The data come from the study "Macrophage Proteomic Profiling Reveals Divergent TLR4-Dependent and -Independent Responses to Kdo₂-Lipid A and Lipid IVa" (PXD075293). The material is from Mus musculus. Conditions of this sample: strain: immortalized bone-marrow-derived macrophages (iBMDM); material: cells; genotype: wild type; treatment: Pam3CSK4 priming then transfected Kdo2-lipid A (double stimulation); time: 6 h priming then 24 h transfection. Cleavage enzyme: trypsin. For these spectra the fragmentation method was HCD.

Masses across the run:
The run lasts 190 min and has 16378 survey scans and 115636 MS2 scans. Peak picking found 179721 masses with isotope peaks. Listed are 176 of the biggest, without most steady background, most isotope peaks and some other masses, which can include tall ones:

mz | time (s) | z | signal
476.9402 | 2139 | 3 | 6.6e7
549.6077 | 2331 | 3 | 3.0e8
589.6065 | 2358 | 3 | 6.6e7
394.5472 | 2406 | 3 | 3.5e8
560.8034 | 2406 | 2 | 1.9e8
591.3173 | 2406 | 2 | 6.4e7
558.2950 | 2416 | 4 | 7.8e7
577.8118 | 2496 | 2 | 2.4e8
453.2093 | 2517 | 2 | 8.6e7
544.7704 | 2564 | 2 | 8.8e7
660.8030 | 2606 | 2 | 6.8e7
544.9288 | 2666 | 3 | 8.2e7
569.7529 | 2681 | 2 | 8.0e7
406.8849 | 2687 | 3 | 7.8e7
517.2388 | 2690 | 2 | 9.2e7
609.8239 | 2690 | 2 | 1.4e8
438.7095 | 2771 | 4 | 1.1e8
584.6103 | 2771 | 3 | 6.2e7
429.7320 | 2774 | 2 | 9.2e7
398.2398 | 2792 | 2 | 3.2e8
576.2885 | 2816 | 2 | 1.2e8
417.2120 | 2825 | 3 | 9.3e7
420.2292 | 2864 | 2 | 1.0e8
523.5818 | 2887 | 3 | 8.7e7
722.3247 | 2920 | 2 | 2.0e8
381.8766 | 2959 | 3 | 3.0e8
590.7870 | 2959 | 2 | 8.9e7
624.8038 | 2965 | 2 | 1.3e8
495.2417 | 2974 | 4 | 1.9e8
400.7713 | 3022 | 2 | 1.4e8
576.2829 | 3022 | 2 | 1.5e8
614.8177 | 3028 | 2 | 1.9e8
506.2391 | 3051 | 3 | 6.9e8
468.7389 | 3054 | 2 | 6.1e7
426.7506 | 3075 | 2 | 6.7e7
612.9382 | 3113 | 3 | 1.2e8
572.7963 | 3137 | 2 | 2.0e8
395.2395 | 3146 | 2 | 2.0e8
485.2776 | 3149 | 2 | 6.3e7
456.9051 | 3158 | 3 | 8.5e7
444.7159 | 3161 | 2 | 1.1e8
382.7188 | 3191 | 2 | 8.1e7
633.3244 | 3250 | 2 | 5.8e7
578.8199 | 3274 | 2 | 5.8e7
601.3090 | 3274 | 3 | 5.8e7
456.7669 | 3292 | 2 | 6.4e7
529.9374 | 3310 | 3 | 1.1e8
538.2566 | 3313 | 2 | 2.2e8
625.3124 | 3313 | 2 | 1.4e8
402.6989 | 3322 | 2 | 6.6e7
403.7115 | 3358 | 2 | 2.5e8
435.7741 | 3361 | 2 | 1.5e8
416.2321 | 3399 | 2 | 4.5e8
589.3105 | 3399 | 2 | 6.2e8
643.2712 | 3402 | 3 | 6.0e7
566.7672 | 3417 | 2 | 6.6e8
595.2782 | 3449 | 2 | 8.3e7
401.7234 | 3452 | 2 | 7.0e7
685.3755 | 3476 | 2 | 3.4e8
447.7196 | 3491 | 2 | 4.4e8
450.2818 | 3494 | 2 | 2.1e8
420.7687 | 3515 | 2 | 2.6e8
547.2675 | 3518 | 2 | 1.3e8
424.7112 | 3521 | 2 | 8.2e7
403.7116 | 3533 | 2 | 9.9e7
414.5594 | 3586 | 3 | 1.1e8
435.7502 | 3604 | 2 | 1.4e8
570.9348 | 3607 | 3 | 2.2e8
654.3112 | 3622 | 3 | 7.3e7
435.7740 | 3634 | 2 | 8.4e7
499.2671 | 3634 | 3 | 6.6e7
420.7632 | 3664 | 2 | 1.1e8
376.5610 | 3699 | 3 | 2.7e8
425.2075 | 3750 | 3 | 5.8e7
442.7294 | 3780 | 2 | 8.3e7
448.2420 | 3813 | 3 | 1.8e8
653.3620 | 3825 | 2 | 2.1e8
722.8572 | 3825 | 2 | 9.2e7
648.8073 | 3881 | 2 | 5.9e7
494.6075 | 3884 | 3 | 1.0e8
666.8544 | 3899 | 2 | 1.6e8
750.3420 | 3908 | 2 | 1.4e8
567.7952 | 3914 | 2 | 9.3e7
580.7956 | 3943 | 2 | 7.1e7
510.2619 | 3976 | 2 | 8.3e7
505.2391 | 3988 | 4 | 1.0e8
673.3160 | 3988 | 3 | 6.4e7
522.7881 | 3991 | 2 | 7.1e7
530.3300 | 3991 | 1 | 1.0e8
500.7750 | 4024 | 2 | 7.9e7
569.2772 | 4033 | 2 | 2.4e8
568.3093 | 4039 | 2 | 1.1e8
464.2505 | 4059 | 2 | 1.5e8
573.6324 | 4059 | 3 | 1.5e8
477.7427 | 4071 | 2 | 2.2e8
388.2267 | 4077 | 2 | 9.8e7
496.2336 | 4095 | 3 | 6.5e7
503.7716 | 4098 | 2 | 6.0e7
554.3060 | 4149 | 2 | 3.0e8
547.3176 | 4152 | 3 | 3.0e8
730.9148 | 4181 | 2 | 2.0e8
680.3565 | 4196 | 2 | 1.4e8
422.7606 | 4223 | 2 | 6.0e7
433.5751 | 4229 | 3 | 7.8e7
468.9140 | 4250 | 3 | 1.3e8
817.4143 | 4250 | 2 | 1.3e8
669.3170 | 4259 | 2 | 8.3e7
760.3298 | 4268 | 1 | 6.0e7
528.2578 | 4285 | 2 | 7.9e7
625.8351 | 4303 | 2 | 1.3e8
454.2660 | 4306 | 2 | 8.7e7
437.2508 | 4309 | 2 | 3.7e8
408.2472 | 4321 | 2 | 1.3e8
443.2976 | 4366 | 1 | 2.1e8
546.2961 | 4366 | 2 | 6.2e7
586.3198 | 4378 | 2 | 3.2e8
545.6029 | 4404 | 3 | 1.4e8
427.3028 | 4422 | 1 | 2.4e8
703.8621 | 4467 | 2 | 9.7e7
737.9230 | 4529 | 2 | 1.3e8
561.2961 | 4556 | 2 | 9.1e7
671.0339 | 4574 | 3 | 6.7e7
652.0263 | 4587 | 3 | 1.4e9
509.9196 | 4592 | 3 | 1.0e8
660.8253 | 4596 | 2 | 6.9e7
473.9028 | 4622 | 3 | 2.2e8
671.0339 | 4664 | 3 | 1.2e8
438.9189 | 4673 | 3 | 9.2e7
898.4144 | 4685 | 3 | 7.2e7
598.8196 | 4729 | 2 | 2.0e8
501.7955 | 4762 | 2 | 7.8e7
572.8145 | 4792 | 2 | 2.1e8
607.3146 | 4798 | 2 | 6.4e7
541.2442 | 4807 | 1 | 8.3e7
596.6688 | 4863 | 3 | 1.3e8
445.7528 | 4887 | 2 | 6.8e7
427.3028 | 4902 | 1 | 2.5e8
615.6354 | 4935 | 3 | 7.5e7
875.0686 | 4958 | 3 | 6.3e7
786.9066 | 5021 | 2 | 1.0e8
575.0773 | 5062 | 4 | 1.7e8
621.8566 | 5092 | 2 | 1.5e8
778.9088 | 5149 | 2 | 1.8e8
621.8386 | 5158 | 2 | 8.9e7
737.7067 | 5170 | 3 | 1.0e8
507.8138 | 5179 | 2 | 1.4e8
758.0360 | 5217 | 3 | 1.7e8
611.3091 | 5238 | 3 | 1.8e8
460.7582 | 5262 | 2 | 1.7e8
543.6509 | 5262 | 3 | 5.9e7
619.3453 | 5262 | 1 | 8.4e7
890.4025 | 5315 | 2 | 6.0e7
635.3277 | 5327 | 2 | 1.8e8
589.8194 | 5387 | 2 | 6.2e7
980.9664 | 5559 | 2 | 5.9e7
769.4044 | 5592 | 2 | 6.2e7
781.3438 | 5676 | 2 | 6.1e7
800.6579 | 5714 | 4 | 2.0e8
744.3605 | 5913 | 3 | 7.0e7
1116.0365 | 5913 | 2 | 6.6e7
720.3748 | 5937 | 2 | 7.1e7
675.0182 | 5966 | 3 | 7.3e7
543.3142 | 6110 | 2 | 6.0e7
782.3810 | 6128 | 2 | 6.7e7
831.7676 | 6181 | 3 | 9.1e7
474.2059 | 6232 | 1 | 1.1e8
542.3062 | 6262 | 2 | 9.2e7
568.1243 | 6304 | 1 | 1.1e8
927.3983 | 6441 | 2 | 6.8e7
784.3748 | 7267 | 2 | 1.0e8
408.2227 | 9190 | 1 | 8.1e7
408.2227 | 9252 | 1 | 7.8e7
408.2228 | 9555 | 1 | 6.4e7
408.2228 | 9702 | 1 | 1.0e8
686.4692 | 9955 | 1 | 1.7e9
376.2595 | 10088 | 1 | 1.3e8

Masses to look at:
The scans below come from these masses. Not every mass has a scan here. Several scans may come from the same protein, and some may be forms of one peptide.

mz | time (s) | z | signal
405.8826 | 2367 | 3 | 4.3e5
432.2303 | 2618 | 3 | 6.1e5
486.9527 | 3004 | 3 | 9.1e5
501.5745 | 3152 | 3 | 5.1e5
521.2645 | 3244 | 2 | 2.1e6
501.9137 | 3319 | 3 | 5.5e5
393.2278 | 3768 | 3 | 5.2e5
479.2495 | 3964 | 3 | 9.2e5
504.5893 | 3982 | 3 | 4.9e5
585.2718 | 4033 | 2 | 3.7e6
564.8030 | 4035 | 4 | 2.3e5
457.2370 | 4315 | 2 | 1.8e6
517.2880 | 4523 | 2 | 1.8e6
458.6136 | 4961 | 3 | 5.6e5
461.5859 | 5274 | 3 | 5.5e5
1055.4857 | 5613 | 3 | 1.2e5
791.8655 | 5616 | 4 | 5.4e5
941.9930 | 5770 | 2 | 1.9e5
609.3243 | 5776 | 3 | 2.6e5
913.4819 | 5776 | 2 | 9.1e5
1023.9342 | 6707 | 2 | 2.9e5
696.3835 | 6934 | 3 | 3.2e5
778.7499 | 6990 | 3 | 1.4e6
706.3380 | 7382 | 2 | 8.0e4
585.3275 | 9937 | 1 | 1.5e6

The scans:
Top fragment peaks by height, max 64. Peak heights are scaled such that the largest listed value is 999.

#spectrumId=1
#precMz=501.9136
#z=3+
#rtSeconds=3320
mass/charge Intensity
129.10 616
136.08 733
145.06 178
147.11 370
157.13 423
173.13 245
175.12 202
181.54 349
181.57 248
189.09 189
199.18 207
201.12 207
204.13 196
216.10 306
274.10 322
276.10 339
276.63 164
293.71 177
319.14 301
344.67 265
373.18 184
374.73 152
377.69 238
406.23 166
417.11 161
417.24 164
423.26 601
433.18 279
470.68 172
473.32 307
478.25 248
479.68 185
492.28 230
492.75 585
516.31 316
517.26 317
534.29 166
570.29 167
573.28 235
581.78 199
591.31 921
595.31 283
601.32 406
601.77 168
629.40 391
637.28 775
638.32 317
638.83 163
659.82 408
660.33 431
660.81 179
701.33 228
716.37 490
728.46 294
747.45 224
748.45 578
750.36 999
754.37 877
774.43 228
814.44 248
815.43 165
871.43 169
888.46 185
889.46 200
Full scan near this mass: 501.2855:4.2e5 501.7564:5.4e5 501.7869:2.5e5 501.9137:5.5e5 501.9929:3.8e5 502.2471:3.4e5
Rank 1: REM(+15.99)FGLYGQTTGK 99%
Protein: Small COPII coat GTPase SAR1B (Sar1b, Q9CQC9)
Explained peaks:
129.10	y1-18
136.08	Y immonium
147.11	y1
204.13	y2
319.14	b5^2
377.69	y7^2
406.23	y4
433.18	b3
534.29	y5
573.28	b5-64
591.31	y6
637.28	b5
750.36	b6
754.37	y7

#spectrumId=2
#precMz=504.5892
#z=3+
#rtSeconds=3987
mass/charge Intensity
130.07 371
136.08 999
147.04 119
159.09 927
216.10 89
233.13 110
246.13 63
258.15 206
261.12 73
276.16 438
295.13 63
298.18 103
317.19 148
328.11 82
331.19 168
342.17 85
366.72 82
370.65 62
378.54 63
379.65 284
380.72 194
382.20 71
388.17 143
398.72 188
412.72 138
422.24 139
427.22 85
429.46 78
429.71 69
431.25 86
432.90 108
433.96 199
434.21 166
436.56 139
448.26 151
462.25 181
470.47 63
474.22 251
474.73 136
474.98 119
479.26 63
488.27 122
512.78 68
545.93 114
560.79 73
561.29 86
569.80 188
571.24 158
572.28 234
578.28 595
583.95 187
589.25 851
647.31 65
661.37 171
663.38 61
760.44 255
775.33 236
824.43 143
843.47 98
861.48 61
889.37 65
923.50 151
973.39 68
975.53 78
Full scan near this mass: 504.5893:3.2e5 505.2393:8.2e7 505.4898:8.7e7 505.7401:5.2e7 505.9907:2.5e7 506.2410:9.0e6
Rank 1: EKVAMEYLQSASR 80%
Protein: Receptor-type tyrosine-protein phosphatase R (Ptprr, Q62132), if the peptide is right
Explained peaks:
136.08	Y immonium
258.15	b2
331.19	y6^2
412.72	y7^2
578.28	y10^2
661.37	y6
824.43	y7

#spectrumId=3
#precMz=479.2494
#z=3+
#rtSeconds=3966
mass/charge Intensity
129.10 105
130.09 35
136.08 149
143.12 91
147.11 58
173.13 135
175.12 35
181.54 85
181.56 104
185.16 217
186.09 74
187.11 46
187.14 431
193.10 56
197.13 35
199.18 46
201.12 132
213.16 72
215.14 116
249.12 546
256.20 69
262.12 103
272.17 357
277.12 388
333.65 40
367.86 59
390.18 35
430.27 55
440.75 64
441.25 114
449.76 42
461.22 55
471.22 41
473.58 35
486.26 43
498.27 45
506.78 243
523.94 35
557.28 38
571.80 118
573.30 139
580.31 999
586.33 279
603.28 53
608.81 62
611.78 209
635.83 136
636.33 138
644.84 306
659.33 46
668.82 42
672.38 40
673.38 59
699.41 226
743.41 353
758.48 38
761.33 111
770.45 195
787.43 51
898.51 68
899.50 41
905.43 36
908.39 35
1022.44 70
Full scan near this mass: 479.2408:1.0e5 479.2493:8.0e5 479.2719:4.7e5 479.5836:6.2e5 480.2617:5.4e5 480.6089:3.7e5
Rank 1: FEFNQALGRPEK 99%
Protein: Ubiquitin carboxyl-terminal hydrolase 25 (Usp25, P57080)
Explained peaks:
129.10	y1-18
130.09	y1-17
147.11	y1
187.11	y3^2
249.12	a2
262.12	internal FN
277.12	b2
390.18	internal FNQ
440.75	y8-18^2
441.25	y8-17^2
449.76	y8^2
461.22	internal FNQA
498.27	y9-17^2
506.78	y9^2
580.31	y10^2
586.33	y5
635.83	y11-18^2
636.33	y11-18^2 13C
644.84	y11^2
699.41	y6
770.45	y7
898.51	y8

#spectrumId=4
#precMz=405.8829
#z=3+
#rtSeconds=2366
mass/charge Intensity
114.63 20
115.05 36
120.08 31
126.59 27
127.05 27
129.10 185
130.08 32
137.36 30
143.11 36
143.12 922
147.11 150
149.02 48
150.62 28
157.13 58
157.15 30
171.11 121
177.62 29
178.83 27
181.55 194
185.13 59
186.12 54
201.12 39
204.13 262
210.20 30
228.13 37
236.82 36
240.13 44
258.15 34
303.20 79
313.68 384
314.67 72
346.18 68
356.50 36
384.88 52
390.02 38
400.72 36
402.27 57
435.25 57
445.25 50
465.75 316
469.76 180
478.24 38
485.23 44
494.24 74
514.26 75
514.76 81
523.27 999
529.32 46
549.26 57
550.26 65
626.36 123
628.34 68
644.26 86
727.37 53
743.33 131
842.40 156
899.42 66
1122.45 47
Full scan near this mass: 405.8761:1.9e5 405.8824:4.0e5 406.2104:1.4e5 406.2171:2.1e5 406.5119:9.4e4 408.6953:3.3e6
Rank 1: GLDNREEVVGK 99%
Protein: Inactive tyrosine-protein kinase PEAK1 (Peak1, Q69Z38)
Explained peaks:
129.10	y1-18
130.08	y1-17
143.12	a2
147.11	y1
171.11	b2
186.12	y2-18
204.13	y2
258.15	a3
303.20	y3
402.27	y4
465.75	y8^2
514.26	y9-18^2
514.76	y9-17^2
523.27	y9^2

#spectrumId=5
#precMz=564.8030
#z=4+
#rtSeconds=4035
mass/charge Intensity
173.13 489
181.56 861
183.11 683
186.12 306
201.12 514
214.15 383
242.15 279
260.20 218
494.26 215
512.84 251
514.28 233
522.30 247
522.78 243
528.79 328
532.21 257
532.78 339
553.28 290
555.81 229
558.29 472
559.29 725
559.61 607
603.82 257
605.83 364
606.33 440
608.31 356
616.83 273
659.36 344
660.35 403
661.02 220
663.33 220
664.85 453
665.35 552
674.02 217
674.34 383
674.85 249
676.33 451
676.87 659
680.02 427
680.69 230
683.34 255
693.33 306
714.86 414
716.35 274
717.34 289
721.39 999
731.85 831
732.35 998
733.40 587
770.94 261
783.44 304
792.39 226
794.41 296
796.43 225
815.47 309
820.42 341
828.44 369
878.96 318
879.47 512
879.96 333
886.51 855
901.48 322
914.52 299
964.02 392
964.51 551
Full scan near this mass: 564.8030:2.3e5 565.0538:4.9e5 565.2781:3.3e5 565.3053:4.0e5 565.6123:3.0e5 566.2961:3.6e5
Rank 1: VTEGLTDVILYH(+57.02)QPDDKKK 10%; VTEGLTDVILYHQPDDK(+57.02)KK 10%; VTEGLTDVILYHQPDDKK(+57.02)K 10%
Protein: Heterogeneous nuclear ribonucleoprotein Q (Syncrip, Q7TMK9), if the peptide is right
Explained peaks for the leading candidate:
173.13	a2
183.11	b2-18
201.12	b2
514.28	y12^3
608.31	y9^2
664.85	y10^2
665.35	y10^2 13C
716.35	b7
721.39	y11^2
770.94	y12^2
828.44	y13^2
878.96	y14^2
879.47	y14^2 13C
964.02	y16^2

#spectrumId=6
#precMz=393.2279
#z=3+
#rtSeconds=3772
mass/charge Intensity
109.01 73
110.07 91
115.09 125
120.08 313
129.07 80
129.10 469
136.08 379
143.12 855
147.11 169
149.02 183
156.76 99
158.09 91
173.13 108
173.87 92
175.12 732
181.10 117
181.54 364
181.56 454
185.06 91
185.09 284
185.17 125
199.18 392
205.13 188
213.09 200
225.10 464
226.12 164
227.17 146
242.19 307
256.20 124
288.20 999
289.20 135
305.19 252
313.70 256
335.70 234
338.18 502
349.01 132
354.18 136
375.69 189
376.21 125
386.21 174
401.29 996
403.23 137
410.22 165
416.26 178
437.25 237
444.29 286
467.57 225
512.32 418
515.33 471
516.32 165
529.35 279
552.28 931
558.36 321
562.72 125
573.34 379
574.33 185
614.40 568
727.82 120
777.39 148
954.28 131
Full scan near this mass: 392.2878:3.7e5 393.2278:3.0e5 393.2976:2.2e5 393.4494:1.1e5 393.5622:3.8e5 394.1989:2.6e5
Rank 1: SHLVDPQILR 99%
Protein: Inactive tyrosine-protein kinase PEAK1 (Peak1, Q69Z38)
Explained peaks:
110.07	H immonium
158.09	y1-17
175.12	y1
225.10	b2
288.20	y2
305.19	y5-17^2
313.70	y5^2
338.18	b3
401.29	y3
437.25	b4
512.32	y4-17
529.35	y4
552.28	b5
777.39	b7

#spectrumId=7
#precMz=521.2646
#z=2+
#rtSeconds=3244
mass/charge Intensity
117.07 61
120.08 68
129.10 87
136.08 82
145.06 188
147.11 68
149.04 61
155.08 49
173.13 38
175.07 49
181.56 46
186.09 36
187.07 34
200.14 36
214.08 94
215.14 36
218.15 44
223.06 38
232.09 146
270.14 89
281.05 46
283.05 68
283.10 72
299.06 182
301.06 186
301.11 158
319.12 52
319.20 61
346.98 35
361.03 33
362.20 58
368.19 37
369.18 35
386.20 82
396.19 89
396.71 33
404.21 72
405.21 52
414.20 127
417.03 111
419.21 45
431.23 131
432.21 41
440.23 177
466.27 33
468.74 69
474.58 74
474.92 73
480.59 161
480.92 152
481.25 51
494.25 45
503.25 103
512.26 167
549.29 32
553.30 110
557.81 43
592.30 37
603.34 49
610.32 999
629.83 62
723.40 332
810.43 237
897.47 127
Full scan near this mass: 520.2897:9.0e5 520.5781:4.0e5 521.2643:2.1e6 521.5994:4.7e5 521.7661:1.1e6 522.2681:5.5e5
Rank 1: SGSPTPSPSPK 90%
Protein: Glutamine synthetase (Glul, A0ABJ3FL53)
Explained peaks:
117.07	a2
129.10	y1-18
145.06	b2
147.11	y1
214.08	b3-18
232.09	b3
369.18	internal PSPS
396.71	y8-18^2
440.23	y9-18^2
468.74	y10-18^2
512.26	precursor-18^2
810.43	y8
897.47	y9

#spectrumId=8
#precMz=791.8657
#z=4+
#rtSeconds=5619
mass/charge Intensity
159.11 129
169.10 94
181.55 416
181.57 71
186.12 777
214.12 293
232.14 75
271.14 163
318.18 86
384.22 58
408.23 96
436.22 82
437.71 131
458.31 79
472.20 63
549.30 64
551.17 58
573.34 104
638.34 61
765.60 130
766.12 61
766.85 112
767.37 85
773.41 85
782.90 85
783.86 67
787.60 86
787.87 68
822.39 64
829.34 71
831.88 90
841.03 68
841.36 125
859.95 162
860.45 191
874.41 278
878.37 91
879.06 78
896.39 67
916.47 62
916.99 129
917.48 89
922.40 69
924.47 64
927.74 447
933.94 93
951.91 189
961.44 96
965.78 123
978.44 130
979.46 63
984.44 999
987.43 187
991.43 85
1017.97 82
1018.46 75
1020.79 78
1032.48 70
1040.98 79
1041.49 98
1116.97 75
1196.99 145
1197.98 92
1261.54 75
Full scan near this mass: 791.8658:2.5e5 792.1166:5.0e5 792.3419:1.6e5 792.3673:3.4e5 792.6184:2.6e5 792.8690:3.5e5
Rank 1: NVGIFLKNEDDEEEEEEKDEAEDLLGR 90%
Protein: FACT complex subunit SPT16 (Supt16h, Q920B9)
Explained peaks:
186.12	a2
214.12	b2
232.14	y2
271.14	b3
318.18	internal GIF
384.22	b4
458.31	y4
573.34	y5
766.85	y13^2
773.41	y7
841.03	y21^3
841.36	y21^3 13C
927.74	y23^3
951.91	y16-17^2
978.44	b25^3
984.44	y25^3
1196.99	y20^2

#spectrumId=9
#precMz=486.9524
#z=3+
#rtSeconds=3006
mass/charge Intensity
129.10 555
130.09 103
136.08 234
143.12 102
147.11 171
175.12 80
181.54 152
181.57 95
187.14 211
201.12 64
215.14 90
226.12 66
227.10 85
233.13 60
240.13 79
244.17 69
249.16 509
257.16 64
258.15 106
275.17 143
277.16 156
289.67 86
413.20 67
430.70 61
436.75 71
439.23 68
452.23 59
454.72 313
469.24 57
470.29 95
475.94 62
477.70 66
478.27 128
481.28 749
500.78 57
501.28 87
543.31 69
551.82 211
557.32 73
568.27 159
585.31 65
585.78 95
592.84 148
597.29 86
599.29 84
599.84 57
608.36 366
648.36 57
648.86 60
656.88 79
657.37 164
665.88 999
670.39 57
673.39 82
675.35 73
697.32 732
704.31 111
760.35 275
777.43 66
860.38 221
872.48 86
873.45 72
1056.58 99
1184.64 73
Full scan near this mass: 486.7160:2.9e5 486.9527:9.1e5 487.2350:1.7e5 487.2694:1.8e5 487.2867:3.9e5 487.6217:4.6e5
Rank 1: KDLYIRPNIAQK 99%
Protein: FACT complex subunit SPT16 (Supt16h, Q920B9)
Explained peaks:
129.10	y1-18
130.09	y1-17
136.08	Y immonium
147.11	y1
226.12	b2-18
227.10	b2-17
249.16	internal LY-28
257.16	y2-18
258.15	y2-17
275.17	y2
277.16	internal LY
470.29	y8^2
481.28	precursor-17^3
500.78	b8^2
543.31	y9-17^2
551.82	y9^2
557.32	b9^2
592.84	b10^2
599.84	y10-17^2
608.36	y10^2
648.36	b11-17^2
648.86	b11-17^2 13C
657.37	y11-17^2
665.88	y11^2
670.39	y6

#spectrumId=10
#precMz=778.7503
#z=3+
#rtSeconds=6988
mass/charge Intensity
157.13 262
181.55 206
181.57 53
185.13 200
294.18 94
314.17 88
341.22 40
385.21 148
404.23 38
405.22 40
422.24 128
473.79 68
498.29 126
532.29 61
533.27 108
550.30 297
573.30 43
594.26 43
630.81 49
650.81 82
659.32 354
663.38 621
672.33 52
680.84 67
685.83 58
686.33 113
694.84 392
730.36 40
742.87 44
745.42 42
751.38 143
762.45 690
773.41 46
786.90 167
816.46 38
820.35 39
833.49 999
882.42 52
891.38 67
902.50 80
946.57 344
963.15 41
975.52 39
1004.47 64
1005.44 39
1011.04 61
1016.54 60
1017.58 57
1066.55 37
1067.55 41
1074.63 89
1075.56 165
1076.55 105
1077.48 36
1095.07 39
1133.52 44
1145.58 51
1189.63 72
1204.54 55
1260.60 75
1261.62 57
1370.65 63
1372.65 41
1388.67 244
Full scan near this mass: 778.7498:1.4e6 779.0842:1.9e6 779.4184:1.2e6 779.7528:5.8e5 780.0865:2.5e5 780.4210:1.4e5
Rank 1: AIEALKEFNEDGALAVLQQFK 99%
Protein: Heterogeneous nuclear ribonucleoprotein Q (Syncrip, Q7TMK9)
Explained peaks:
157.13	a2
185.13	b2
294.18	y2
314.17	b3
341.22	internal VLQ
385.21	b4
404.23	y3-18
405.22	y3-17
422.24	y3
473.79	y8^2
498.29	b5
532.29	y4-18
533.27	y4-17
550.30	y4
573.30	b10^2
630.81	b11^2
650.81	b12-17^2
659.32	b12^2
663.38	y5
685.83	b13-18^2
686.33	b13-17^2
694.84	b13^2
742.87	b14-17^2
745.42	y6-17
751.38	b14^2
762.45	y6
786.90	b15^2
816.46	y7-17
833.49	y7
902.50	b8
946.57	y8
975.52	y17^2
1011.04	y18^2
1016.54	b9
1066.55	y19-18^2
1074.63	y10
1075.56	y19^2
1145.58	b10
1260.60	b11
1370.65	b13-18
1388.67	b13

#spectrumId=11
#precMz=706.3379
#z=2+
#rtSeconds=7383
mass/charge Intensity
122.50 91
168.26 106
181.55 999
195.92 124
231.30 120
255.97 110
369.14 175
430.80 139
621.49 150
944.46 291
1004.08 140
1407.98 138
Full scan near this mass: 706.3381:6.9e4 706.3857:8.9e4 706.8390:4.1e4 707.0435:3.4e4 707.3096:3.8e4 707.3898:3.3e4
Rank 1: (-17.03)-QQEVFM(+15.99)FLTNR 60%
Protein: Procollagen-lysine,2-oxoglutarate 5-dioxygenase 1 (Plod1, Q9R0E2), if the peptide is right
Explained peaks:
369.14	b3
944.46	y7

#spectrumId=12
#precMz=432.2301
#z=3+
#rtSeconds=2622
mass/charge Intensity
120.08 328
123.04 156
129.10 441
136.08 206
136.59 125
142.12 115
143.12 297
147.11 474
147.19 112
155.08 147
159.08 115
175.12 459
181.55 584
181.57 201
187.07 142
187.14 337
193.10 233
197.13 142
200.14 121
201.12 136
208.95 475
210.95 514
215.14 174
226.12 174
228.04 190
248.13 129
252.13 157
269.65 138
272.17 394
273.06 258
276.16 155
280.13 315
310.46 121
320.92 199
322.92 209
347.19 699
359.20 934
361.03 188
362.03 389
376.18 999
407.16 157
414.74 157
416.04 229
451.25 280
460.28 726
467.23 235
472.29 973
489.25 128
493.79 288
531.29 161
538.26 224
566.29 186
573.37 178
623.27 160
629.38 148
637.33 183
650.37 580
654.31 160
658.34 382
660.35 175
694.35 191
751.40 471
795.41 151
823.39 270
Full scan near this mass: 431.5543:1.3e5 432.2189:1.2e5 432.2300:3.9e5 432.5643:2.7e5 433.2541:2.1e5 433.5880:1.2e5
Rank 1: VTHEVAGELSPR 99%
Protein: Inactive tyrosine-protein kinase PEAK1 (Peak1, Q69Z38)
Explained peaks:
136.59	y2^2
175.12	y1
201.12	b2
272.17	y2
359.20	y3
467.23	b4
472.29	y4
566.29	b5
637.33	b6
658.34	y6
694.35	b7
823.39	b8

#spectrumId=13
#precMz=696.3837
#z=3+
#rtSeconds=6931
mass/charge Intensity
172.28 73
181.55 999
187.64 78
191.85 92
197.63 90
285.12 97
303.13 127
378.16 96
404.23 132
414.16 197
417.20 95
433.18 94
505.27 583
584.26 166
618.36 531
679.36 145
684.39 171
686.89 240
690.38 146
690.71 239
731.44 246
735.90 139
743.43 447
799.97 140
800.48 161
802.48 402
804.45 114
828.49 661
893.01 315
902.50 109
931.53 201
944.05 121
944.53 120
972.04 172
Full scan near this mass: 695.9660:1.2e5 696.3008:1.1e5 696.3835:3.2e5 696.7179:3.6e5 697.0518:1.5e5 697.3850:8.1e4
Rank 1: SGGTEGLLAEKLEALITQTR 99%
Protein: Signal recognition particle subunit SRP68 (Srp68, Q8BMA6)
Explained peaks:
285.12	b4-18
303.13	b4
404.23	y3
414.16	b5-18
505.27	y4
584.26	b7-18
618.36	y5
686.89	y12^2
690.38	precursor-18^3
690.71	precursor-17^3
731.44	y6
743.43	y13^2
799.97	y14^2
800.48	y14^2 13C
802.48	y7
828.49	y15^2
893.01	y16^2
931.53	y8
972.04	y18^2

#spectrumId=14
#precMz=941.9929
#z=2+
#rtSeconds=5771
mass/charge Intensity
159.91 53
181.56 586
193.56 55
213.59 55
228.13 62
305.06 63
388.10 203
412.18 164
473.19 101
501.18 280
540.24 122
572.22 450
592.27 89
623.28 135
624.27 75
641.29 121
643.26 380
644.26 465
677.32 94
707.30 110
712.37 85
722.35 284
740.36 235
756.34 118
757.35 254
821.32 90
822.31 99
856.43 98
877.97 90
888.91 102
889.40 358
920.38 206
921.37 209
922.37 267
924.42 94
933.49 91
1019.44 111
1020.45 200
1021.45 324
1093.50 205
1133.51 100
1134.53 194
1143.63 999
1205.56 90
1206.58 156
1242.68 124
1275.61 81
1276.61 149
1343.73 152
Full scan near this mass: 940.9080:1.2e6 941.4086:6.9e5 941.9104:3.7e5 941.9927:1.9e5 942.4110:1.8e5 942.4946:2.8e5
Rank 1: (+57.02)-APGEQTVPALNLQNAFR 35%
Protein: FACT complex subunit SPT16 (Supt16h, Q920B9), if the peptide is right
Explained peaks:
412.18	b4
540.24	b5
623.28	b6-18
624.27	b6-17
641.29	b6
722.35	b7-18
740.36	b7
877.97	y16^2
933.49	precursor-17^2
1143.63	y10
1242.68	y11
1343.73	y12

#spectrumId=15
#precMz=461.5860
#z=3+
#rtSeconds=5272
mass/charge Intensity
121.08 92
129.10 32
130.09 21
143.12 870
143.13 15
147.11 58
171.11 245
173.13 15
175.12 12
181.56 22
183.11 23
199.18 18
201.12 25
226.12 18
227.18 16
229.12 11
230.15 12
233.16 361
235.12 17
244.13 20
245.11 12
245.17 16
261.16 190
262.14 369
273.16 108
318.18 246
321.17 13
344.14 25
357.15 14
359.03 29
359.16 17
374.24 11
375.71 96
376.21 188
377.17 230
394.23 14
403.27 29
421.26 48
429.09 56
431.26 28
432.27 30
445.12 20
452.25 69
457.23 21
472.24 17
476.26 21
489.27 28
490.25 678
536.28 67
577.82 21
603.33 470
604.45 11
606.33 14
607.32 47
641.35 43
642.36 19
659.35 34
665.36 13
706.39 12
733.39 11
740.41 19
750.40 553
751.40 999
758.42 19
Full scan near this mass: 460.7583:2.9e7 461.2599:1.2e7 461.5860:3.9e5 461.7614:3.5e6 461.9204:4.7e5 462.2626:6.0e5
Rank 1: EVPHLTVADFVR 90%
Protein: Inactive tyrosine-protein kinase PEAK1 (Peak1, Q69Z38)
Explained peaks:
175.12	y1
201.12	a2
229.12	b2
421.26	y3
452.25	y8-17^2
536.28	y4
577.82	y10^2
607.32	y5
659.35	b6-18
706.39	y6
758.42	b7-18
Likely interfering peptide: GLFIIDDK (2+, m/z 460.76): y1 147.11, b2 171.11, y2 262.14, b3 318.18, y3 377.17, b4 431.26, y4 490.25, y5 603.33, y6 750.40

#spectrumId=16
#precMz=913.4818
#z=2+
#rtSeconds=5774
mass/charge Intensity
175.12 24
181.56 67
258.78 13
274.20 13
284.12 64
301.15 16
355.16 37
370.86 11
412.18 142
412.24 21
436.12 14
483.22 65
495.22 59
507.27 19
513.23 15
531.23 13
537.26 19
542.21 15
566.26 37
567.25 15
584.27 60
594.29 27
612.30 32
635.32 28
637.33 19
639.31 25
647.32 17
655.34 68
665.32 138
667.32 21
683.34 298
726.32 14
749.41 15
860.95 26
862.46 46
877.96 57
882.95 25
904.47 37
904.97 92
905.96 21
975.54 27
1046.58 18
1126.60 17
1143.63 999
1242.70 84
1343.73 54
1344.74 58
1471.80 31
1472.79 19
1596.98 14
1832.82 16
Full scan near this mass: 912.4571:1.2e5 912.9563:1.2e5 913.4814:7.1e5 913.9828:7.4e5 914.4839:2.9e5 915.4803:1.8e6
Rank 1: APGEQTVPALNLQNAFR 99%
Protein: FACT complex subunit SPT16 (Supt16h, Q920B9)
Explained peaks:
175.12	y1
284.12	internal PGE
355.16	b4
412.18	internal PGEQ
483.22	b5
507.27	y4
513.23	internal PGEQT
566.26	b6-18
584.27	b6
612.30	internal PGEQTV
635.32	y5
655.34	a7
665.32	b7-18
683.34	b7
862.46	y7
877.96	y16^2
904.47	precursor-18^2
904.97	precursor-17^2
975.54	y8
1046.58	y9
1126.60	y10-17
1143.63	y10
1242.70	y11
1343.73	y12
1344.74	y12 13C
1471.80	y13

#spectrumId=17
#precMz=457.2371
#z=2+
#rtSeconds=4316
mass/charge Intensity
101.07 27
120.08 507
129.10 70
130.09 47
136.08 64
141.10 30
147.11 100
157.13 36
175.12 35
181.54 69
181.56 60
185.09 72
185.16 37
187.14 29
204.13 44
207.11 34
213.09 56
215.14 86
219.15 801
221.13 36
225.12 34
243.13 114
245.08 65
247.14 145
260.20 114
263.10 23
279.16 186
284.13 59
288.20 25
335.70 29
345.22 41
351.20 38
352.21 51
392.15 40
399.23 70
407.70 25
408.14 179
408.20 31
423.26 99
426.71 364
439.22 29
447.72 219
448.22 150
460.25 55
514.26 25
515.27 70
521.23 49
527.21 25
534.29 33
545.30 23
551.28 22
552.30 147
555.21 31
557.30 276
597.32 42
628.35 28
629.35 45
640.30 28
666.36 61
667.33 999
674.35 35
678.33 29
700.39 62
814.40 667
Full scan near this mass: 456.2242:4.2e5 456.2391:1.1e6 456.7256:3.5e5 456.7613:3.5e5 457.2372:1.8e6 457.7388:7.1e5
Rank 1: VFDEYLK 99%
Protein: Annexin A6 (Anxa6, P14824)
Explained peaks:
120.08	F immonium
129.10	y1-18
130.09	y1-17
136.08	Y immonium
147.11	y1
219.15	a2
245.08	internal DE
247.14	b2
260.20	y2
263.10	internal FD
392.15	internal FDE
407.70	y6^2
408.14	internal DEY
423.26	y3
521.23	internal DEYL
534.29	y4-18
552.30	y4
555.21	internal FDEY
667.33	y5
814.40	y6

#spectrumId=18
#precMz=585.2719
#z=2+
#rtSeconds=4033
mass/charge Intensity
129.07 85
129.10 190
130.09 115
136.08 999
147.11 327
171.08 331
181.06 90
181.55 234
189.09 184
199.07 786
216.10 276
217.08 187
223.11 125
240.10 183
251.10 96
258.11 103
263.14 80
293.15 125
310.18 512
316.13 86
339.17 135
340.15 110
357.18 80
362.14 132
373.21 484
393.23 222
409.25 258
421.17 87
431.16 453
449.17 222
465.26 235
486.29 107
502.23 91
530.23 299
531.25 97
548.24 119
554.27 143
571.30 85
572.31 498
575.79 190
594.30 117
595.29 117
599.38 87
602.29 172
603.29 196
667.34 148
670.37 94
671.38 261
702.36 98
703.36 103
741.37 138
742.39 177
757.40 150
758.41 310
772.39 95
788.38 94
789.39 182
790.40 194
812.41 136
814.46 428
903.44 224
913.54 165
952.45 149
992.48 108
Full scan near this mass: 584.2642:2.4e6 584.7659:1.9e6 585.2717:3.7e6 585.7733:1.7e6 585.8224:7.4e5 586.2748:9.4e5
Rank 1: not identified
Several fragments fit a peptide of similar m/z: EQVSQLLPEK (2+, m/z 585.82): y1 147.11, b2 258.11, b3 357.18, y3 373.21, y4 486.29, y5 599.38, y8 913.54

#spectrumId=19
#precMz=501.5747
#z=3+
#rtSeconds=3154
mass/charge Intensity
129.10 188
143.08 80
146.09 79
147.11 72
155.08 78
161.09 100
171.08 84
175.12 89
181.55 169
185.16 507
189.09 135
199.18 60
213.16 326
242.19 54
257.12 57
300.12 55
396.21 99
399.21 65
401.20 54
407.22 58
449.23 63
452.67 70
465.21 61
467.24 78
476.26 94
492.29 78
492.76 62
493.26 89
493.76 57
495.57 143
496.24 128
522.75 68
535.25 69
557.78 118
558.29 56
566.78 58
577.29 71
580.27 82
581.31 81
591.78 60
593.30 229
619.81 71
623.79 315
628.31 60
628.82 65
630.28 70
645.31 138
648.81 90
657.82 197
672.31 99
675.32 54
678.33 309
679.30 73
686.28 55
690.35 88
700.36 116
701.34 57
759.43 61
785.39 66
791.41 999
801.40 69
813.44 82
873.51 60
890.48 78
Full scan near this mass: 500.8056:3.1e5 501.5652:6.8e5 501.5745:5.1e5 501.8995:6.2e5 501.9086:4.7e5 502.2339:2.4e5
Rank 1: STEAESILHSEGSR 99%
Protein: Inactive tyrosine-protein kinase PEAK1 (Peak1, Q69Z38)
Explained peaks:
161.09	a2
171.08	b2-18
175.12	y1
189.09	b2
300.12	b3-18
401.20	internal AESI
493.26	y9^2
495.57	precursor-18^3
535.25	y5
557.78	y10^2
593.30	y11^2
648.81	y12-18^2
657.82	y12^2
672.31	y6
785.39	y7
Likely interfering peptide: LVITEETAK (2+, m/z 502.29): y1 147.11, b2 213.16, y5 577.29, y6 678.33, y7 791.41, y8 890.48

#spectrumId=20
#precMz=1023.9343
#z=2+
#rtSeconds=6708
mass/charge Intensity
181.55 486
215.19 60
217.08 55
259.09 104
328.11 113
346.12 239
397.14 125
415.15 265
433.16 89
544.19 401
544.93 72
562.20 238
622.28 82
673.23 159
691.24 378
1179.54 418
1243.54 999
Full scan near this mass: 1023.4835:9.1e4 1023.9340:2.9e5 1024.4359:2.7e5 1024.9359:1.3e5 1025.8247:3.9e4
Rank 1: (+42.01)-SDTSEEIPNFEEM(+15.99)FASR 90%
Protein: RNA guanine-N7 methyltransferase activating subunit (Ramac, Q9CQY2)
Explained peaks:
217.08	a2
259.09	internal EE
328.11	b3-18
346.12	b3
415.15	b4-18
433.16	b4
544.19	b5-18
562.20	b5
622.28	y10^2
673.23	b6-18
691.24	b6
1179.54	y10-64
1243.54	y10

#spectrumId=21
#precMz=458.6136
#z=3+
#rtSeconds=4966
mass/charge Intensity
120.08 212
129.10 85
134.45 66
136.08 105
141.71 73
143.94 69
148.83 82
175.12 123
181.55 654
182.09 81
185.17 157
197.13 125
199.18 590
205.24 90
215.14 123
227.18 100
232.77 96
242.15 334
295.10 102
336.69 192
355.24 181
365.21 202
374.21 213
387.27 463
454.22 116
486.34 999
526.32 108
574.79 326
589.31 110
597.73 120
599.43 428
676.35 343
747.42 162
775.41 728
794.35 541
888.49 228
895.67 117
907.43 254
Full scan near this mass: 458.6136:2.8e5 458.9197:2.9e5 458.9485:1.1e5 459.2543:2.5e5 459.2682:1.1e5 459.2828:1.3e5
Rank 1: FLRGDSVIVVLR 99%
Protein: Small nuclear ribonucleoprotein Sm D2 (Snrpd2, P62317)
Explained peaks:
120.08	F immonium
175.12	y1
387.27	y3
486.34	y4
589.31	b5
599.43	y5
676.35	b6
747.42	a7
775.41	b7
888.49	b8

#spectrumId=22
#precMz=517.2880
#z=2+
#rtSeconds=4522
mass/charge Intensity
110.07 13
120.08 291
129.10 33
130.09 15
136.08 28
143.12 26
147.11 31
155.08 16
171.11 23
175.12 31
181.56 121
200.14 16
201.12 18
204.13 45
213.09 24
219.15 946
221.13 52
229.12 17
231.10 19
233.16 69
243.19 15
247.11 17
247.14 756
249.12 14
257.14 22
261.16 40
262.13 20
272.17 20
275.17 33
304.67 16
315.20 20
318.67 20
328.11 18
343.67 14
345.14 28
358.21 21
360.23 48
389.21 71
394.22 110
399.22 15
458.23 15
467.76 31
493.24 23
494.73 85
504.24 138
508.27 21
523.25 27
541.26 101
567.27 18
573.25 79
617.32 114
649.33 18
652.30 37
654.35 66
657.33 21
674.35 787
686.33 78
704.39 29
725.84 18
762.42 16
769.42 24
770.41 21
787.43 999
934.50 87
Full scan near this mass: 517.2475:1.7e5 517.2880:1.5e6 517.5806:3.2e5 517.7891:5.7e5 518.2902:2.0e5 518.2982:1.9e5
Rank 1: VFLGLDNAGK 99%
Protein: Small COPII coat GTPase SAR1B (Sar1b, Q9CQC9) (or a close relative)
Explained peaks:
120.08	F immonium
129.10	y1-18
130.09	y1-17
143.12	internal LG-28
147.11	y1
171.11	internal LG
201.12	internal LD-28
204.13	y2
219.15	a2
229.12	internal LD
233.16	internal FL-28
247.14	b2
261.16	internal FL
275.17	y3
360.23	b3
389.21	y4
394.22	y8^2
399.22	internal LGLD
467.76	y9^2
504.24	y5
617.32	y6
674.35	y7
769.42	y8-18
787.43	y8
934.50	y9

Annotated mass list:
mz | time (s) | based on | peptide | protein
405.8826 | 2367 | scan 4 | GLDNREEVVGK | Peak1
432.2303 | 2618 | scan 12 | VTHEVAGELSPR | Peak1
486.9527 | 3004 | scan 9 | KDLYIRPNIAQK | Supt16h
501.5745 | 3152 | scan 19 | STEAESILHSEGSR | Peak1
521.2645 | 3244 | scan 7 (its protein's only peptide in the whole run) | SGSPTPSPSPK | Glul (rests on one peptide)
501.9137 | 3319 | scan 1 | REM(+15.99)FGLYGQTTGK | Sar1b
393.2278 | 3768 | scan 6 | SHLVDPQILR | Peak1
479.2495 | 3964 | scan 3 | FEFNQALGRPEK | Usp25
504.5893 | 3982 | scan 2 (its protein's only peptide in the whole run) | EKVAMEYLQSASR (uncertain) | Ptprr, if the peptide is right (rests on one peptide)
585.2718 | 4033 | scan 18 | unlabelled | -
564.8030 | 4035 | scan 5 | VTEGLTDVILYH(+57.02)QPDDKKK (only a guess) | Syncrip, if the peptide is right
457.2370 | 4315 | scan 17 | VFDEYLK | Anxa6
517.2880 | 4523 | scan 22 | VFLGLDNAGK | Sar1b (or a close relative)
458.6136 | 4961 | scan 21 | FLRGDSVIVVLR | Snrpd2
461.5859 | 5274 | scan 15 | EVPHLTVADFVR | Peak1
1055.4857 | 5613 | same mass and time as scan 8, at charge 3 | NVGIFLKNEDDEEEEEEKDEAEDLLGR | Supt16h
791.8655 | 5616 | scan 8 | NVGIFLKNEDDEEEEEEKDEAEDLLGR | Supt16h
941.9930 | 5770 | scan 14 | (+57.02)-APGEQTVPALNLQNAFR (only a guess) | Supt16h, if the peptide is right
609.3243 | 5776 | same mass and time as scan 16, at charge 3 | APGEQTVPALNLQNAFR | Supt16h
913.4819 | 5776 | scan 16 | APGEQTVPALNLQNAFR | Supt16h
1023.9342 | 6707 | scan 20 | (+42.01)-SDTSEEIPNFEEM(+15.99)FASR | Ramac
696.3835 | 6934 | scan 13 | SGGTEGLLAEKLEALITQTR | Srp68
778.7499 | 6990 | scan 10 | AIEALKEFNEDGALAVLQQFK | Syncrip
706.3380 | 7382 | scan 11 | (-17.03)-QQEVFM(+15.99)FLTNR (uncertain) | Plod1, if the peptide is right
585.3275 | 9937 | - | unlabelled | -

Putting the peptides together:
- Scans 1 and 22: 2 peptides of Small COPII coat GTPase SAR1B (Sar1b, Q9CQC9). These scans cover residues 29-38 and 148-160 of its 198 residues. 1 of the peptides could also come from a close relative.
- Scans 4, 6, 12, 15 and 19: 5 peptides of Inactive tyrosine-protein kinase PEAK1 (Peak1, Q69Z38). These scans cover residues 901-914, 1041-1052, 1268-1278, 1454-1465 and 1552-1561 of its 1735 residues.
- Scans 8, 9 and 16: 3 peptides of FACT complex subunit SPT16 (Supt16h, Q920B9). These scans cover residues 427-453, 607-623 and 663-674 of its 1047 residues. Scan 14 may belong here too.